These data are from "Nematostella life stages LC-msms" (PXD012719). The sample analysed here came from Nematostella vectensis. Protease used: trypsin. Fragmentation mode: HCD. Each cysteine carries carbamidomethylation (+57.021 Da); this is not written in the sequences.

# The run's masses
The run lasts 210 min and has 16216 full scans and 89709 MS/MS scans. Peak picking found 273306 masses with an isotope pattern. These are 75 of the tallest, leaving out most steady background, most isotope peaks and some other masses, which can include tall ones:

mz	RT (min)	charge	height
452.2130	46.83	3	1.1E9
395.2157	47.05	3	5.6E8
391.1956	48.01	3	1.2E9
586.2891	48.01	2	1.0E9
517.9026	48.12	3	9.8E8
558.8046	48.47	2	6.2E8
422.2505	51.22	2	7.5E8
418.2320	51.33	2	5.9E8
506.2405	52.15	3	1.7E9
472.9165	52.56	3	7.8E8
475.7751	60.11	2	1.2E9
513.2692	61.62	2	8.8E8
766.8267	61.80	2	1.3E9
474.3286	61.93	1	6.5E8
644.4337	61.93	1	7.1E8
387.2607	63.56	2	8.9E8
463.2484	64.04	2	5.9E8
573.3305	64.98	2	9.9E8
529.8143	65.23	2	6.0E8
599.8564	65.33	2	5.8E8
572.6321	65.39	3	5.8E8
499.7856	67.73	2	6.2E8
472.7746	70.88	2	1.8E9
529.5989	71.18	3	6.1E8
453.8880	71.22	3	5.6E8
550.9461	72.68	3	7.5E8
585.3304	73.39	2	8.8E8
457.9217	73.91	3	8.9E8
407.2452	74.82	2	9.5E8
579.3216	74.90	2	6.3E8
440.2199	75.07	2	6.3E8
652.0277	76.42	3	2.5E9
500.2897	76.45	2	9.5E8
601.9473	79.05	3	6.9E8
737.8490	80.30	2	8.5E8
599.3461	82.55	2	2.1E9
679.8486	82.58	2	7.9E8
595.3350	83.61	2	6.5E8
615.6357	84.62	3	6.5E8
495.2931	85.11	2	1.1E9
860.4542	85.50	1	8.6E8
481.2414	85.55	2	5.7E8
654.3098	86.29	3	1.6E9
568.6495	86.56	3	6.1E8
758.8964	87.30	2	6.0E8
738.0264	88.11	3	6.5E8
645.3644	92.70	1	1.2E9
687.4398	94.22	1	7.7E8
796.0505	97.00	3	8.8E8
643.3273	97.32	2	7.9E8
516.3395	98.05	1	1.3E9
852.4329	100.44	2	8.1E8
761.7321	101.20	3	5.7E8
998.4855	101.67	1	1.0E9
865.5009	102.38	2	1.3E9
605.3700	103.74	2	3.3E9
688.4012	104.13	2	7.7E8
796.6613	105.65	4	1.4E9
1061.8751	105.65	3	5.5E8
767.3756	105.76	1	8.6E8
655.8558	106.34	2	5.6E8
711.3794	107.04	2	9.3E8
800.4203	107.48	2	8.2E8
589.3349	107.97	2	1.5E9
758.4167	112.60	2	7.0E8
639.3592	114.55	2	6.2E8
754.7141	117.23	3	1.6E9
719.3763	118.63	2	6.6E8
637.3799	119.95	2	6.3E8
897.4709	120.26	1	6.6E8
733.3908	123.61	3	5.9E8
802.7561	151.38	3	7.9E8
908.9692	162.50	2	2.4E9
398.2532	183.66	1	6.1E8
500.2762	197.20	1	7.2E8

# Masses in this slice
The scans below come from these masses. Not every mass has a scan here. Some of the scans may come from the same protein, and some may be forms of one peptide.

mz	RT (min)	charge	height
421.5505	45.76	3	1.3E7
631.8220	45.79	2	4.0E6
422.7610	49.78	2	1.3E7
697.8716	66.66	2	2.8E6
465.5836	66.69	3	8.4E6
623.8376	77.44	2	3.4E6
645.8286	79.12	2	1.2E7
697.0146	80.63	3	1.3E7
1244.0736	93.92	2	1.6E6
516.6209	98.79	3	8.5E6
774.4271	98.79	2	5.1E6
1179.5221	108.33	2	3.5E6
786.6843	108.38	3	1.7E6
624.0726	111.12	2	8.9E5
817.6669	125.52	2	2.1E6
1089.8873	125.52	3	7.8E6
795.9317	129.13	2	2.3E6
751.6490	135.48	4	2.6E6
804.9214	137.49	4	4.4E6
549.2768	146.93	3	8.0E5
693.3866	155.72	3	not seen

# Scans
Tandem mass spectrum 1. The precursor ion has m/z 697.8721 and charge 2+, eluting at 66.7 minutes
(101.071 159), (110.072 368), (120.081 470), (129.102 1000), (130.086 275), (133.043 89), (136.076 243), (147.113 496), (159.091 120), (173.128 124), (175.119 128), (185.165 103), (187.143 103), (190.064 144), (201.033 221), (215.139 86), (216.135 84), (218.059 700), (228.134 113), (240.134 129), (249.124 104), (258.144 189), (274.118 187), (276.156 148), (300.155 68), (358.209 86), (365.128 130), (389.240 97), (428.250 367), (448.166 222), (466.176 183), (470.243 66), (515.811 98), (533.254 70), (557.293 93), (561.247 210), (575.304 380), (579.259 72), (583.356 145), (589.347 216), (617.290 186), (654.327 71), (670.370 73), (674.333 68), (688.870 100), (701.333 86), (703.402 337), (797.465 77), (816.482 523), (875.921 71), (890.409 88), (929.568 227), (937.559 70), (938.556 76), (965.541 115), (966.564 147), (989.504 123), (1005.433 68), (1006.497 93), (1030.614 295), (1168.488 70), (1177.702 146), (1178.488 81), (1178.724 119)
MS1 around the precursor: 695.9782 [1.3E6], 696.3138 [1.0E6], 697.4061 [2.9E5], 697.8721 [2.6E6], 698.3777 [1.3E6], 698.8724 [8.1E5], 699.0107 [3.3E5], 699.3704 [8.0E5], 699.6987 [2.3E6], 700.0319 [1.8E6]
Best hit: GCFTIIKGEIEK - 99%
What each peak is: 129.10 = y1-H2O, 218.06 = b2, 816.48 = y7, 147.11 = y1, 120.08 = Imm-F, 575.30 = y5, 428.25 = int IKGE, 703.40 = y6, 1030.61 = y9, 130.09 = y1-NH3, 929.57 = y8, 448.17 = b4-H2O, 589.35 = y10 2+, 561.25 = b5-H2O, 258.14 = y2-H2O, 466.18 = b4, 276.16 = y2, 190.06 = a2, 365.13 = b3, 249.12 = int FT, 187.14 = int TI-CO, 688.87 = p-H2O 2+, 515.81 = y9 2+, 389.24 = y3, 557.29 = y5-H2O, 1006.50 = b9, 133.04 = Imm-C(cam), 215.14 = int TI, 579.26 = b5, 300.16 = int GEI, 674.33 = b6-H2O
Apparently also in the isolation window: INYDCLPEESR (2+, m/z 698.32): 175.12 = y1, 228.13 = b2, 617.29 = y5, 890.41 = y7, 1005.43 = b8, 1168.49 = y9

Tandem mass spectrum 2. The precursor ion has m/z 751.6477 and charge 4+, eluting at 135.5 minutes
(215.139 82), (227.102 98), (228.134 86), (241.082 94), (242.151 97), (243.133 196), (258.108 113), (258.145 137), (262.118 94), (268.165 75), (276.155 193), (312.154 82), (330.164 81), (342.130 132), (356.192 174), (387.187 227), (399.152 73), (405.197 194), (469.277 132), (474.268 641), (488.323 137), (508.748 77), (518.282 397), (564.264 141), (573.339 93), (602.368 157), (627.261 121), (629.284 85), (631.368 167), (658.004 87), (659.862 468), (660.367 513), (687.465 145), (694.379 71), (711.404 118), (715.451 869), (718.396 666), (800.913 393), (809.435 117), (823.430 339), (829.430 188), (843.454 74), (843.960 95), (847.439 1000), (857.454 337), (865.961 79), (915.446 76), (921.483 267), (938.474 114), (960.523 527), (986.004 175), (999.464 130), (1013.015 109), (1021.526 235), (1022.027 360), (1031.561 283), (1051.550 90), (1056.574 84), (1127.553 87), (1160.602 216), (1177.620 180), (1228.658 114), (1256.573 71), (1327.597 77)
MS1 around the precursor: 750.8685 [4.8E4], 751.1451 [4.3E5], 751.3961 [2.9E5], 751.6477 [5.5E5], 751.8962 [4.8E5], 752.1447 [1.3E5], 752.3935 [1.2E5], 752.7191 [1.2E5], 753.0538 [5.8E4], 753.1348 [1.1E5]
Best hit: KIFVGGLPEDATKEDIQEAIESLLEEK selected as M+2 - 99%
What each peak is: 847.44 = y7, 715.45 = b7, 718.40 = y6, 960.52 = y8, 518.28 = y4, 800.91 = b15 2+, 1022.03 = b19 2+ isotope, 857.45 = b16 2+, 1031.56 = y9, 921.48 = b17 2+, 1021.53 = b19 2+, 387.19 = y3-H2O, 1160.60 = y10, 243.13 = int IE, 405.20 = y3, 276.16 = y2, 829.43 = y7-H2O, 986.00 = b18 2+, 631.37 = y5, 602.37 = b6, 258.15 = y2-H2O, 488.32 = b4, 342.13 = int PED, 1228.66 = b12, 258.11 = int QE, 1013.02 = b19-NH3 2+, 227.10 = int PE, 242.15 = int IQ, 228.13 = int GGL, 1056.57 = b10, 215.14 = int IE-CO, 312.15 = int IES-H2O, 330.16 = int IES, 268.17 = int GLP

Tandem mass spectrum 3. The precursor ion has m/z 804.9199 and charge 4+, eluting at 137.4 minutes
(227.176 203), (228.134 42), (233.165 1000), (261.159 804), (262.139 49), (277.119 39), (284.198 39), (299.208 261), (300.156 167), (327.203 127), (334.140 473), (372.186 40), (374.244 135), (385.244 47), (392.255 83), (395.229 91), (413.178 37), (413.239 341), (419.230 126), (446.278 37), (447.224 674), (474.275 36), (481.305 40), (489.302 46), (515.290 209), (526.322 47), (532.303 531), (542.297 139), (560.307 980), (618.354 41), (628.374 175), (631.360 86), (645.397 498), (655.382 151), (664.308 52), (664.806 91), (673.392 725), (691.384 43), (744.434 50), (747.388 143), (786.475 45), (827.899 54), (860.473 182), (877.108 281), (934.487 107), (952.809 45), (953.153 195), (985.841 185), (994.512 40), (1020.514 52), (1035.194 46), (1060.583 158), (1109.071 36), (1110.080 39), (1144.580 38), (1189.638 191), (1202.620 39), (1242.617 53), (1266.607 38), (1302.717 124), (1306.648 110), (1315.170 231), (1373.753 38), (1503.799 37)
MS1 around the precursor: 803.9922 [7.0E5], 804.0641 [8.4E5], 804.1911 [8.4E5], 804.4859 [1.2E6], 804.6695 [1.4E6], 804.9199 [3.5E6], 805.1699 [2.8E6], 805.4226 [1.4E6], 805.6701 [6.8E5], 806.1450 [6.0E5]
Best hit: IFVGGLPEDATKEDIQEAIESLLEEKVDK selected as M+1 - 99%
What each peak is: 233.17 = a2, 261.16 = b2, 877.11 = y23 3+, 1315.17 = y23 2+, 1189.64 = y10, 985.84 = y27 3+, 860.47 = y7, 1060.58 = y9, 747.39 = y6, 327.20 = int VGGL, 1302.72 = y11, 1306.65 = y23-NH3 2+, 262.14 = y2, 489.30 = y4, 952.81 = y26 3+, 228.13 = int GGL, 618.35 = y5, 994.51 = y17 2+, 1373.75 = y12, 1266.61 = y22 2+, 1144.58 = y20 2+, 446.28 = a5, 1109.07 = y19 2+, 474.28 = b5

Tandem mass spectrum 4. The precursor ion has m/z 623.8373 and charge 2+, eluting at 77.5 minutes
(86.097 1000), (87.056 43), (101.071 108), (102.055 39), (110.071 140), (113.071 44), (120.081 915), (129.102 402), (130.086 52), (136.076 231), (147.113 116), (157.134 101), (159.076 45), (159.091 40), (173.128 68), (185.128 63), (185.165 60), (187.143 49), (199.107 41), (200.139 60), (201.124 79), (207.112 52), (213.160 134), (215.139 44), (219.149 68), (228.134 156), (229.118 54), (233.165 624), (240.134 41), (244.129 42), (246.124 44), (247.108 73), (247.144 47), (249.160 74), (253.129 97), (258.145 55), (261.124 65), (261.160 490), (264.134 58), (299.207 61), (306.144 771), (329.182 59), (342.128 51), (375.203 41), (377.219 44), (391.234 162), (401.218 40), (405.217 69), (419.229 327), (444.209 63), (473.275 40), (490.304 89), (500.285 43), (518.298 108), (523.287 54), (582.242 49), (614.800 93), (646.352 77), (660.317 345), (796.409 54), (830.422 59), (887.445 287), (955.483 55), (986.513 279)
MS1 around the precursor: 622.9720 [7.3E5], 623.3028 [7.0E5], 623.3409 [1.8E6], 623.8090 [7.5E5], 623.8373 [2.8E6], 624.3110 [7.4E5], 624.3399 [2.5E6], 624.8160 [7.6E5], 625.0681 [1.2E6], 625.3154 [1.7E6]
Best hit: IFVGGLPEDATK - 90%
What each peak is: 86.10 = Imm-L/I, 120.08 = Imm-F, 233.17 = a2, 261.16 = b2, 129.10 = y1-H2O, 660.32 = y6, 887.45 = y9, 986.51 = y10, 228.13 = int GGL, 147.11 = y1, 219.15 = int FV-CO, 830.42 = y8, 130.09 = y1-NH3, 342.13 = int PED, 247.14 = int FV, 102.06 = Imm-E

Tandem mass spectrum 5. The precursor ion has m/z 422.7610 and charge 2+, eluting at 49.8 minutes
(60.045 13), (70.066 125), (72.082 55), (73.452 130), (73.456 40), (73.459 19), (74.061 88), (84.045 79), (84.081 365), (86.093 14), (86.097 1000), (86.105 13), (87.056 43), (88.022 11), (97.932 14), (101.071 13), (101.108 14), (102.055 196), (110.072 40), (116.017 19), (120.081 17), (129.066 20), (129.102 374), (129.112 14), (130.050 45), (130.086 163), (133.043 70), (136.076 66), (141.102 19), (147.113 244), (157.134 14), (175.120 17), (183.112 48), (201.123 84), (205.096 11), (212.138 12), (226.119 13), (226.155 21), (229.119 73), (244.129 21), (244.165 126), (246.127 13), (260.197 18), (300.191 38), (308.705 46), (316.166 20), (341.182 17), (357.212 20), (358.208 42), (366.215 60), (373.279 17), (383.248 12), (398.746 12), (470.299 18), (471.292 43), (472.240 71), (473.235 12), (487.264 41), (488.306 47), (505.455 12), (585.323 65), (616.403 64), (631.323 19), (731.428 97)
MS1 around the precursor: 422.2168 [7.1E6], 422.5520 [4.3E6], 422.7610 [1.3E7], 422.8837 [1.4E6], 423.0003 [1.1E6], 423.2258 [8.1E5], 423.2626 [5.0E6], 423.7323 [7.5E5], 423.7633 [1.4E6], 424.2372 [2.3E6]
Best hit: LDKDILK - 99%
What each peak is: 86.10 = Imm-L/I, 129.10 = y1-H2O, 84.08 = Imm-K-NH3, 147.11 = y1, 130.09 = y1-NH3, 731.43 = y6, 201.12 = a2, 229.12 = b2, 472.24 = b4, 585.32 = b5, 616.40 = y5, 366.22 = y6 2+, 488.31 = y4, 308.71 = y5 2+, 300.19 = y5-NH3 2+, 244.13 = int DK, 357.21 = b3, 470.30 = y4-H2O, 260.20 = y2, 373.28 = y3, 101.11 = Imm-K

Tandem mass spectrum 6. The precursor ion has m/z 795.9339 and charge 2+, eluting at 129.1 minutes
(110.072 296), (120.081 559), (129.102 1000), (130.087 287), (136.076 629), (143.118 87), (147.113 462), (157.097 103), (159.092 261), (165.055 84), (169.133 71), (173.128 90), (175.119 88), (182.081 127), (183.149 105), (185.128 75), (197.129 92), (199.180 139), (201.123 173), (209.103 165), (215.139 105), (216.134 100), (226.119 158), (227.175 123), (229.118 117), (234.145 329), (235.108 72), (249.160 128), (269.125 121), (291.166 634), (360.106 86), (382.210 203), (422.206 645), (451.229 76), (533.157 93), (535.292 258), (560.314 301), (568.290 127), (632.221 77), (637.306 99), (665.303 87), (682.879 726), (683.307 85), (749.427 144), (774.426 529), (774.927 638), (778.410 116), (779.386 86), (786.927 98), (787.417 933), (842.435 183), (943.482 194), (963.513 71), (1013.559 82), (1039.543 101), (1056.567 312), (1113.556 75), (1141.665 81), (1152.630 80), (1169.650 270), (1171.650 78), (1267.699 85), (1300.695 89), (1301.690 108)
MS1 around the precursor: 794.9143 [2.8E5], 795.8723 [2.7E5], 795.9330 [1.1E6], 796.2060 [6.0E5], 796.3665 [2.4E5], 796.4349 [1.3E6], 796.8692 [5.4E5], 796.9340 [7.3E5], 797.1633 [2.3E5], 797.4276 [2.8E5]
Best hit: (+43.01)-TVLDRVDTIIMGSK - 80%
What each peak is: 129.10 = y1-H2O, 787.42 = p-NH3 2+, 422.21 = y4, 291.17 = y3, 147.11 = y1, 234.15 = y2, 1056.57 = b9, 560.31 = y10 2+, 130.09 = y1-NH3, 1169.65 = b10, 535.29 = y5, 943.48 = b8, 842.44 = b7, 201.12 = int LD-CO, 226.12 = b2-H2O, 749.43 = y7, 199.18 = int II-CO, 227.18 = int II, 229.12 = int LD, 1301.69 = b11 isotope, 215.14 = int TI, 1039.54 = b9-NH3, 216.13 = a2, 786.93 = p-H2O 2+, 197.13 = int TI-H2O, 1300.70 = b11, 1141.67 = a10, 1152.63 = b10-NH3, 963.51 = y9

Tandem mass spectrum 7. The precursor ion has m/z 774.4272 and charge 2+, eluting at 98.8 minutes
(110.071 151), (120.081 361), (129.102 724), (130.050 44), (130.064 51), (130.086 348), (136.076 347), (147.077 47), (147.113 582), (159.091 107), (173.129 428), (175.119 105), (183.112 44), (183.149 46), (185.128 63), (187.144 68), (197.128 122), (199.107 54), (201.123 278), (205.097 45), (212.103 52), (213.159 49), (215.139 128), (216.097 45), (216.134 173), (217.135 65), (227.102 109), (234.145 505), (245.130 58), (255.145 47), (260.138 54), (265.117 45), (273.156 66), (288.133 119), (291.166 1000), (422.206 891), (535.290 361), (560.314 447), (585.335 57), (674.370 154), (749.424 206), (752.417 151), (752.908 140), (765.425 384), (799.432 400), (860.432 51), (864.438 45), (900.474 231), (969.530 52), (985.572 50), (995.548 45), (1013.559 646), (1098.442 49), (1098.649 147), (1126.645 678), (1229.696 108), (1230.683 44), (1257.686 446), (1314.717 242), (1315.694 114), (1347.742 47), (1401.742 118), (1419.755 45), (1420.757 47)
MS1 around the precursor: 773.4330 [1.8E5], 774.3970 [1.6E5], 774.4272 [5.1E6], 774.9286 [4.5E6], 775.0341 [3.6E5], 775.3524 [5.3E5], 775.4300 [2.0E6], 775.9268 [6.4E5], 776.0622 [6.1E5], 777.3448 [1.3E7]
Best hit: TVLDRVDTIIMGSK - 99%
What each peak is: 291.17 = y3, 422.21 = y4, 129.10 = y1-H2O, 1126.65 = b10, 1013.56 = b9, 147.11 = y1, 234.15 = y2, 560.31 = y10 2+, 1257.69 = b11, 173.13 = a2, 799.43 = b7, 765.43 = p-H2O 2+, 535.29 = y5, 130.09 = y1-NH3, 201.12 = b2, 1314.72 = b12, 900.47 = b8, 749.42 = y7, 216.13 = y2-H2O, 674.37 = y12 2+, 1098.65 = a10, 215.14 = int TI, 197.13 = int TI-H2O, 1401.74 = b13, 1229.70 = a11, 187.14 = int TI-CO, 273.16 = y3-H2O, 217.14 = int IM-CO, 245.13 = int IM, 585.34 = b5, 985.57 = a9, 213.16 = int VL, 1347.74 = y12, 995.55 = b9-H2O, 183.11 = b2-H2O

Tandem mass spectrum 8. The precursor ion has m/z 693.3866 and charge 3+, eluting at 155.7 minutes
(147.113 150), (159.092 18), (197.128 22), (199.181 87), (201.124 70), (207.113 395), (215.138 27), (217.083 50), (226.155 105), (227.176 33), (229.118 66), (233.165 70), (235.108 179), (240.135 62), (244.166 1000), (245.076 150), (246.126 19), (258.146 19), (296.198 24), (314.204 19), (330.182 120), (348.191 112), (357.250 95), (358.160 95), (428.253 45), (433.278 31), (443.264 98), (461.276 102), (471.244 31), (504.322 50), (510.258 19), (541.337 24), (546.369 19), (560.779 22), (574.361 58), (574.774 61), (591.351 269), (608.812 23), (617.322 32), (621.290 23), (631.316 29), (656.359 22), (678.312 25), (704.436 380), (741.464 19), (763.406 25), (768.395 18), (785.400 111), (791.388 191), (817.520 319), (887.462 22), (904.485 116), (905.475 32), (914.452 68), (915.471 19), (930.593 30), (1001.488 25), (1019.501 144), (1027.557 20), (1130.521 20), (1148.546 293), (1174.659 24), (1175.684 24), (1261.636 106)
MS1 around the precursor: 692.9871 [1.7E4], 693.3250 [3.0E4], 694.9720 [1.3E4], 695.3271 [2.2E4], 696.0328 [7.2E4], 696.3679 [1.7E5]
Best hit: SFEKEGLIDEILLSFIPK - 99%
What each peak is: 244.17 = y2, 207.11 = a2, 704.44 = y6, 817.52 = y7, 1148.55 = b10, 591.35 = y5, 791.39 = b7, 235.11 = b2, 245.08 = int DE, 147.11 = y1, 1019.50 = b9, 330.18 = int LSF-H2O, 904.49 = b8, 348.19 = int LSF, 1261.64 = b11, 226.16 = y2-H2O, 461.28 = int LLSF, 357.25 = y3, 358.16 = int IDE, 199.18 = int LI-CO, 201.12 = int LS, 229.12 = int ID, 240.14 = int EK-H2O, 574.77 = b10 2+, 504.32 = y4, 217.08 = int DE-CO, 428.25 = int KEGL, 227.18 = int LI, 471.24 = int LIDE, 930.59 = y8, 631.32 = b11 2+, 678.31 = b6, 1001.49 = b9-H2O, 1174.66 = y10, 621.29 = b5, 887.46 = b8-NH3, 1130.52 = b10-H2O, 258.15 = int EK, 510.26 = b9 2+

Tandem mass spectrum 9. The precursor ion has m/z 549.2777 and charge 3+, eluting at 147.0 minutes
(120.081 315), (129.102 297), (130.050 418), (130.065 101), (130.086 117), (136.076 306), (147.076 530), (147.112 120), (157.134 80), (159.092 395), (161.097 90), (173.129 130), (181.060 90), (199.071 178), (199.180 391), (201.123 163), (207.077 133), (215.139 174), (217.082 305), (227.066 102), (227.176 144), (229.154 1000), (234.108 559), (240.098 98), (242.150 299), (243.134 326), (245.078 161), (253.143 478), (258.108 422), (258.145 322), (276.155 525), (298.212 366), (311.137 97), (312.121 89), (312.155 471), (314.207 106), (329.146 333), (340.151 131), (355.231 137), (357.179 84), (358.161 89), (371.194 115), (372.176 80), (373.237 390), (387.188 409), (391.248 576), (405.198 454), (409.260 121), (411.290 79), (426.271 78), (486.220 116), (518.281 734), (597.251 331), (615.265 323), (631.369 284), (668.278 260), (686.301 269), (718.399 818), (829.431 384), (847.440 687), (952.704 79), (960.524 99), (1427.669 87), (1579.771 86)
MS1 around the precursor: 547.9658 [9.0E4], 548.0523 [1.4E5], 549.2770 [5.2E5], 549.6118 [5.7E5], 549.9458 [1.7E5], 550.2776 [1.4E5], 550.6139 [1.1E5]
Best hit: EDIQEAIESLLEEK - 99%
What each peak is: 718.40 = y6, 518.28 = y4, 847.44 = y7, 276.16 = y2, 405.20 = y3, 258.11 = int QE, 387.19 = y3-H2O, 199.18 = int LL-CO, 829.43 = y7-H2O, 329.15 = int QEA, 597.25 = b5-H2O, 243.13 = int IE, 615.27 = b5, 258.15 = y2-H2O, 217.08 = a2, 242.15 = int IQ, 129.10 = y1-H2O, 631.37 = y5, 686.30 = b6, 215.14 = int IE-CO, 201.12 = int SL, 245.08 = b2, 227.18 = int LL, 340.15 = b3-H2O, 173.13 = int SL-CO, 147.11 = y1, 130.09 = y1-NH3, 486.22 = b4, 371.19 = int IQE, 314.21 = int SLL, 227.07 = b2-H2O, 130.07 = y2-NH3 2+, 960.52 = y8, 240.10 = int QE-H2O, 311.14 = int QEA-H2O, 358.16 = b3, 357.18 = int DIQ, 372.18 = int LEE

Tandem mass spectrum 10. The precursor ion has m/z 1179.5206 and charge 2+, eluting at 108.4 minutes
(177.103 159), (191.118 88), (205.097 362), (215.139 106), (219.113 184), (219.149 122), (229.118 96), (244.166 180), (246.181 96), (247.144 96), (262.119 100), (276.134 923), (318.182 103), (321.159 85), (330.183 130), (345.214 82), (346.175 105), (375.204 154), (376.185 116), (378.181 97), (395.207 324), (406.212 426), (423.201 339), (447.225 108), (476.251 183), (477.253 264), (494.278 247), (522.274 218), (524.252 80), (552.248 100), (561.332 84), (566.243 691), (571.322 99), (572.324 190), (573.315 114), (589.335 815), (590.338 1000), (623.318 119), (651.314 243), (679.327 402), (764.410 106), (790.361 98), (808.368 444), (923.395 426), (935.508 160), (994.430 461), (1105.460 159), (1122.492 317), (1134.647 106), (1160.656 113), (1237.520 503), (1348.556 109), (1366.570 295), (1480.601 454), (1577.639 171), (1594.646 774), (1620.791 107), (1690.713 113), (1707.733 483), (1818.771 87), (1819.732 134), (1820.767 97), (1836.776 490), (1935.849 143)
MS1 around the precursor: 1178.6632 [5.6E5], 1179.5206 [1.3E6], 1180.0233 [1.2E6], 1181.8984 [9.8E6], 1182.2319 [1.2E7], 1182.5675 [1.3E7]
Best hit: GFAFVELNNEDQADELCCVK - 99%
What each peak is: 276.13 = b3, 1594.65 = y13, 566.24 = y4, 1237.52 = y10, 1836.78 = y15, 1707.73 = y14, 994.43 = y8, 1480.60 = y12, 808.37 = y6, 406.21 = y3, 923.40 = y7, 679.33 = y5, 205.10 = b2, 423.20 = b4, 395.21 = a4, 1122.49 = y9, 1366.57 = y11, 494.28 = a5, 651.31 = b6, 522.27 = b5, 219.11 = int FA, 177.10 = a2, 1105.46 = y9-NH3, 1935.85 = y16, 1819.73 = y15-NH3, 219.15 = int FV-CO, 623.32 = a6, 376.19 = int FVE, 1690.71 = y14-NH3, 1348.56 = y11-H2O, 447.23 = int AFVE, 318.18 = int AFV, 790.36 = y6-H2O, 229.12 = int VE, 246.18 = y2, 247.14 = int FV, 191.12 = int FA-CO, 1818.77 = y15-H2O

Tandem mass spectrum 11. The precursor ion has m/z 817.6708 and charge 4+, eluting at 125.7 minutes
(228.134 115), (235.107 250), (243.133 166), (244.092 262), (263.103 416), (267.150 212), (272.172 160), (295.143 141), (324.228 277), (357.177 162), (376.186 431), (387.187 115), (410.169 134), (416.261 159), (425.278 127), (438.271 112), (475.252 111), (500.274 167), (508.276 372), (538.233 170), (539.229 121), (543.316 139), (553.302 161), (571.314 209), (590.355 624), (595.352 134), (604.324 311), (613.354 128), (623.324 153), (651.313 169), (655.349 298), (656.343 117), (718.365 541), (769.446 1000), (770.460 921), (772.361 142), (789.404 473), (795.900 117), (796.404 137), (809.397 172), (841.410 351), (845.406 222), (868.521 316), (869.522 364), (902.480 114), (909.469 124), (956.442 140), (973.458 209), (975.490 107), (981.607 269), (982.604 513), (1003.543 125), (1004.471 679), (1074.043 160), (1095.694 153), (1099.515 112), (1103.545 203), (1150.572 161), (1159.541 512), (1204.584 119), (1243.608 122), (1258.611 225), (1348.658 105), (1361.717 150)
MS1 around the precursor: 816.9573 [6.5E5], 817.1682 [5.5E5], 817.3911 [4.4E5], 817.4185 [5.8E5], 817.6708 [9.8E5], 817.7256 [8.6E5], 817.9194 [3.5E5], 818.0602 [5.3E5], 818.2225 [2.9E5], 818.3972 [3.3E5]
Best hit: TLGEGIPLGLSYDGFELKNEETLANGMIQR selected as M+2 - 90%
What each peak is: 718.37 = y6, 789.40 = y7, 604.32 = y5, 571.31 = b6, 553.30 = b6-H2O, 416.26 = y3, 772.36 = y20 3+, 543.32 = a6, 1003.54 = y9, 1243.61 = y11-H2O, 902.48 = y8, 975.49 = y17 2+

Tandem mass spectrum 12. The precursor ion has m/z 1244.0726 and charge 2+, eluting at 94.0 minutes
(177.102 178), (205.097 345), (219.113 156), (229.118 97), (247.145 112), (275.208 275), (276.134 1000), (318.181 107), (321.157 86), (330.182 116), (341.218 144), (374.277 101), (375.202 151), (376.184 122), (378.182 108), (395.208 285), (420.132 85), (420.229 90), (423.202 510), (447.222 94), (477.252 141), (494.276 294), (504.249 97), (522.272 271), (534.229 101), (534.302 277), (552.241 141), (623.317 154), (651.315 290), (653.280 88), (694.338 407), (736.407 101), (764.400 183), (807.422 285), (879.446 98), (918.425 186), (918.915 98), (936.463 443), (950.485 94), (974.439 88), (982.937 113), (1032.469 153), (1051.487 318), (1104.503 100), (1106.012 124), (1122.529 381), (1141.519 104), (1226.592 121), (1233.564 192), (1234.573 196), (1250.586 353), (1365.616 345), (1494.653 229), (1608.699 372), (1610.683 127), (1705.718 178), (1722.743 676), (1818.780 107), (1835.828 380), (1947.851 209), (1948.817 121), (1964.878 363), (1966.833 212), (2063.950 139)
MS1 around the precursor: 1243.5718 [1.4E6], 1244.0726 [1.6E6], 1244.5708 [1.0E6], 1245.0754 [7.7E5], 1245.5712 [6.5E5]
Best hit: GFAFVELNNEDQADELCCVKK selected as M+1 - 99%
What each peak is: 276.13 = b3, 1722.74 = y14, 423.20 = b4, 936.46 = y7, 694.34 = y5, 1122.53 = y9, 1835.83 = y15, 1608.70 = y13, 1964.88 = y16, 1250.59 = y10, 205.10 = b2, 1365.62 = y11, 1051.49 = y8, 494.28 = a5, 651.32 = b6, 395.21 = a4, 807.42 = y6, 534.30 = y4, 275.21 = y2, 522.27 = b5, 1494.65 = y12, 1947.85 = y16-NH3, 1234.57 = p-H2O 2+, 1233.56 = y10-NH3, 918.43 = y15 2+, 764.40 = b7, 1705.72 = y14-NH3, 177.10 = a2, 219.11 = int FA, 623.32 = a6, 1032.47 = y17 2+, 2063.95 = y17, 1106.01 = y18 2+, 376.18 = int FVE, 982.94 = y16 2+, 247.15 = int FV, 318.18 = int AFV, 1141.52 = y19 2+, 736.41 = a7, 374.28 = y3, 1104.50 = b10-NH3, 229.12 = int VE, 447.22 = int AFVE

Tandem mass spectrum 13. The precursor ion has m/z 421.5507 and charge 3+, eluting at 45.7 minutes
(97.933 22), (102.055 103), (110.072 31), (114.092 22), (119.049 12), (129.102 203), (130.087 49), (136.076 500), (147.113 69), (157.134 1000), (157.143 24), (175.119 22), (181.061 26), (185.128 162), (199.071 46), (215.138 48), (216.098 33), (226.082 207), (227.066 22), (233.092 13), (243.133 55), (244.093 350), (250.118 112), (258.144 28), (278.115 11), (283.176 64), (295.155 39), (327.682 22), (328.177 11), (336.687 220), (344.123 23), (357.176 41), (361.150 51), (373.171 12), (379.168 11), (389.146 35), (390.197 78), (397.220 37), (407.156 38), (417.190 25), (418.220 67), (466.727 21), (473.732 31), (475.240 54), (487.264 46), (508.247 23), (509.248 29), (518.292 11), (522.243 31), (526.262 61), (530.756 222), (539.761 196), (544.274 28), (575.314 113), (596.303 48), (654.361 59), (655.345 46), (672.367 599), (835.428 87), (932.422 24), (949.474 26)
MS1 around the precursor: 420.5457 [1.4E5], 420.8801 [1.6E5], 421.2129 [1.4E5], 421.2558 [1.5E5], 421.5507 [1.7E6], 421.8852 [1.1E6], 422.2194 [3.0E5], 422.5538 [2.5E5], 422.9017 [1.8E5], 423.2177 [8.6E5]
Best hit: AIENYPGKNEK - 99%
What each peak is: 157.13 = a2, 672.37 = y6, 136.08 = Imm-Y, 244.09 = int EN, 530.76 = y9-H2O 2+, 336.69 = y6 2+, 226.08 = int EN-H2O, 129.10 = y1-H2O, 539.76 = y9 2+, 185.13 = b2, 575.31 = y5, 250.12 = int NY-CO, 102.06 = Imm-E, 835.43 = y7, 390.20 = y3, 147.11 = y1, 418.22 = y7 2+, 283.18 = int PGK, 526.26 = int PGKNE, 654.36 = y6-H2O, 243.13 = int IE, 475.24 = y8 2+, 130.09 = y1-NH3, 596.30 = y10 2+, 215.14 = int IE-CO, 655.35 = y6-NH3, 357.18 = int IEN, 407.16 = int ENY, 397.22 = int PGKN, 389.15 = int ENY-H2O, 216.10 = int EN-CO, 258.14 = y2-H2O, 949.47 = y8, 327.68 = y6-H2O 2+, 466.73 = y8-NH3 2+, 373.17 = y3-NH3, 328.18 = y6-NH3 2+, 518.29 = y4, 278.12 = int NY

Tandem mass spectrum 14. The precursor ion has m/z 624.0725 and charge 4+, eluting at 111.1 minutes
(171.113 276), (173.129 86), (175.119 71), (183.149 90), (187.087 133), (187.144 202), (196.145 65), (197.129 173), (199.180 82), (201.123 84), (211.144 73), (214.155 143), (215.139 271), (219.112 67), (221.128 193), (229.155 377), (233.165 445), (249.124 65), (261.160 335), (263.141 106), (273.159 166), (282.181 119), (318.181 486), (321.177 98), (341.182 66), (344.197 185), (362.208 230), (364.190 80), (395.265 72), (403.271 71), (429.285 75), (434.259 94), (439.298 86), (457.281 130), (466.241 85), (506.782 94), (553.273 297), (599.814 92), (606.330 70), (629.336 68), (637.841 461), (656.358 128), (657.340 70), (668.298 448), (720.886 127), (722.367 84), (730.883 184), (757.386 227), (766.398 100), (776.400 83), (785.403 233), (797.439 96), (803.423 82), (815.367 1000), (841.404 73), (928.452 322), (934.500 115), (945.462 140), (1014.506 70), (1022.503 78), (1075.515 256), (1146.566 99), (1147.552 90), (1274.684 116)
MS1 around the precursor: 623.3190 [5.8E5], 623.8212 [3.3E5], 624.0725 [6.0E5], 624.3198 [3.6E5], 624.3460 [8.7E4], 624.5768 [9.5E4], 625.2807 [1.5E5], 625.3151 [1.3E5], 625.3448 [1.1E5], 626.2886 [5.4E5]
Best hit: QILTFGDWAWPDKHSYILSSK selected as M+1 - 90%
What each peak is: 637.84 = y11 2+, 757.39 = b7-H2O, 730.88 = y12 2+, 214.16 = a2, 945.46 = y16 2+, 1274.68 = y11, 934.50 = y8, 766.40 = y13 2+, 321.18 = y3, 797.44 = y7, 434.26 = y4, 722.37 = y12-NH3 2+, 1014.51 = b9-H2O

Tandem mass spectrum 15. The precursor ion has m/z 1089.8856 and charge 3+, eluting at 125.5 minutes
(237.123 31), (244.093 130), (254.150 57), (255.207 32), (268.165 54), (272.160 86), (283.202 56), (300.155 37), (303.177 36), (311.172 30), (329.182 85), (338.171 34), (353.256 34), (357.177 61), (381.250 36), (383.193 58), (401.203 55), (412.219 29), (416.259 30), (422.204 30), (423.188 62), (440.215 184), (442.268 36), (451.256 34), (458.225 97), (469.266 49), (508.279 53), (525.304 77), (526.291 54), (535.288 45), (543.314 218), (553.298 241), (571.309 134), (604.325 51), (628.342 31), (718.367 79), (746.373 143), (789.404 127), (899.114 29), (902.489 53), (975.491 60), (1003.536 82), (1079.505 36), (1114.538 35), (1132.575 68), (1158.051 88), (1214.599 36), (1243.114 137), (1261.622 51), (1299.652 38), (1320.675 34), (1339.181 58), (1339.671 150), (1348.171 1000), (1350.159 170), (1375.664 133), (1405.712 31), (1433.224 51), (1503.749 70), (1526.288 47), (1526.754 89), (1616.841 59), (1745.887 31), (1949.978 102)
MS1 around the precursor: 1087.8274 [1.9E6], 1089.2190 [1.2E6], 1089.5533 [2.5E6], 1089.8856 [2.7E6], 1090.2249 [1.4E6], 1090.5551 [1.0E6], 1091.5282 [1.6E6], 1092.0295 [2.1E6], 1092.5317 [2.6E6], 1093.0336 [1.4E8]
Best hit: TLGEGIPLGLSYDGFELKNEETLANGMIQR selected as M+2 - 99%
What each peak is: 1348.17 = y24 2+, 553.30 = b6-H2O, 543.31 = a6, 440.22 = b5-H2O, 1339.67 = y24-NH3 2+, 1243.11 = y22 2+, 571.31 = b6, 1375.66 = y12, 244.09 = int NE, 789.40 = y7, 1949.98 = y17, 458.23 = b5, 1158.05 = y20 2+, 272.16 = b3, 1003.54 = y9, 718.37 = y6, 1503.75 = y13, 1132.58 = y10, 357.18 = int LGEG, 975.49 = y17 2+, 1616.84 = y14, 383.19 = b4-H2O, 1339.18 = y24-H2O 2+, 254.15 = b3-H2O, 401.20 = b4, 268.17 = int GIP, 902.49 = y8, 1261.62 = y11, 1433.22 = y26 2+, 604.33 = y5, 1299.65 = y23 2+, 300.16 = int LGE, 1214.60 = y21 2+, 303.18 = y2, 381.25 = int GIPL, 1114.54 = y19 2+, 1745.89 = y15, 416.26 = y3

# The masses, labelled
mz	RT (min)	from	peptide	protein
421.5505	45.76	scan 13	AIENYPGKNEK	Tetraspanin (A7S901)
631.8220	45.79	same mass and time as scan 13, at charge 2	AIENYPGKNEK	Tetraspanin (A7S901)
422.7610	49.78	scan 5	LDKDILK	Tetraspanin (A7S901)
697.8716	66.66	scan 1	GCFTIIKGEIEK	Tetraspanin (A7S901)
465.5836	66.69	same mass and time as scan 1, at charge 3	GCFTIIKGEIEK	Tetraspanin (A7S901)
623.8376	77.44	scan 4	IFVGGLPEDATK	RRM domain-containing protein (A7SIF0)
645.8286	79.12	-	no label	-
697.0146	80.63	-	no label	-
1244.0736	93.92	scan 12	GFAFVELNNEDQADELCCVKK selected as M+1	RRM domain-containing protein (A7SIF0)
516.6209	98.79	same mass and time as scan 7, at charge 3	TVLDRVDTIIMGSK	Bacterial bifunctional deaminase-reductase C-terminal domain-containing protein (A7RUJ1)
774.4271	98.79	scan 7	TVLDRVDTIIMGSK	Bacterial bifunctional deaminase-reductase C-terminal domain-containing protein (A7RUJ1)
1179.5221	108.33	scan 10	GFAFVELNNEDQADELCCVK	RRM domain-containing protein (A7SIF0)
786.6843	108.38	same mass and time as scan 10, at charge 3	GFAFVELNNEDQADELCCVK	RRM domain-containing protein (A7SIF0)
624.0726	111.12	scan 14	QILTFGDWAWPDKHSYILSSK selected as M+1	Bacterial bifunctional deaminase-reductase C-terminal domain-containing protein (A7RUJ1)
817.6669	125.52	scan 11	TLGEGIPLGLSYDGFELKNEETLANGMIQR selected as M+2	Bacterial bifunctional deaminase-reductase C-terminal domain-containing protein (A7RUJ1)
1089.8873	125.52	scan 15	TLGEGIPLGLSYDGFELKNEETLANGMIQR selected as M+2	Bacterial bifunctional deaminase-reductase C-terminal domain-containing protein (A7RUJ1)
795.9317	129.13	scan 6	(+43.01)-TVLDRVDTIIMGSK (uncertain)	Bacterial bifunctional deaminase-reductase C-terminal domain-containing protein (A7RUJ1), if the peptide is right
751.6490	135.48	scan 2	KIFVGGLPEDATKEDIQEAIESLLEEK selected as M+2	RRM domain-containing protein (A7SIF0)
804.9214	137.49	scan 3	IFVGGLPEDATKEDIQEAIESLLEEKVDK selected as M+1	RRM domain-containing protein (A7SIF0)
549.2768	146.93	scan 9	EDIQEAIESLLEEK	RRM domain-containing protein (A7SIF0)
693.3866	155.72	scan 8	SFEKEGLIDEILLSFIPK	Bacterial bifunctional deaminase-reductase C-terminal domain-containing protein (A7RUJ1)

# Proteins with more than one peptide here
- Scans 1, 5 and 13: 3 peptides of Tetraspanin (NEMVEDRAFT_v1g237037, A7S901). These scans cover residues 115-132 and 191-202 of its 238 residues.
- Scans 2, 3, 4, 9, 10 and 12: 6 peptides of RRM domain-containing protein (NEMVEDRAFT_v1g119483, A7SIF0). These scans cover residues 109-138 and 153-173 of its 190 residues.
- Scans 7, 8, 11, 14 and 15: 4 peptides of Bacterial bifunctional deaminase-reductase C-terminal domain-containing protein (NEMVEDRAFT_v1g202366, A7RUJ1). These scans cover residues 43-56, 60-80 and 124-171 of its 178 residues. Scan 6 may belong here too.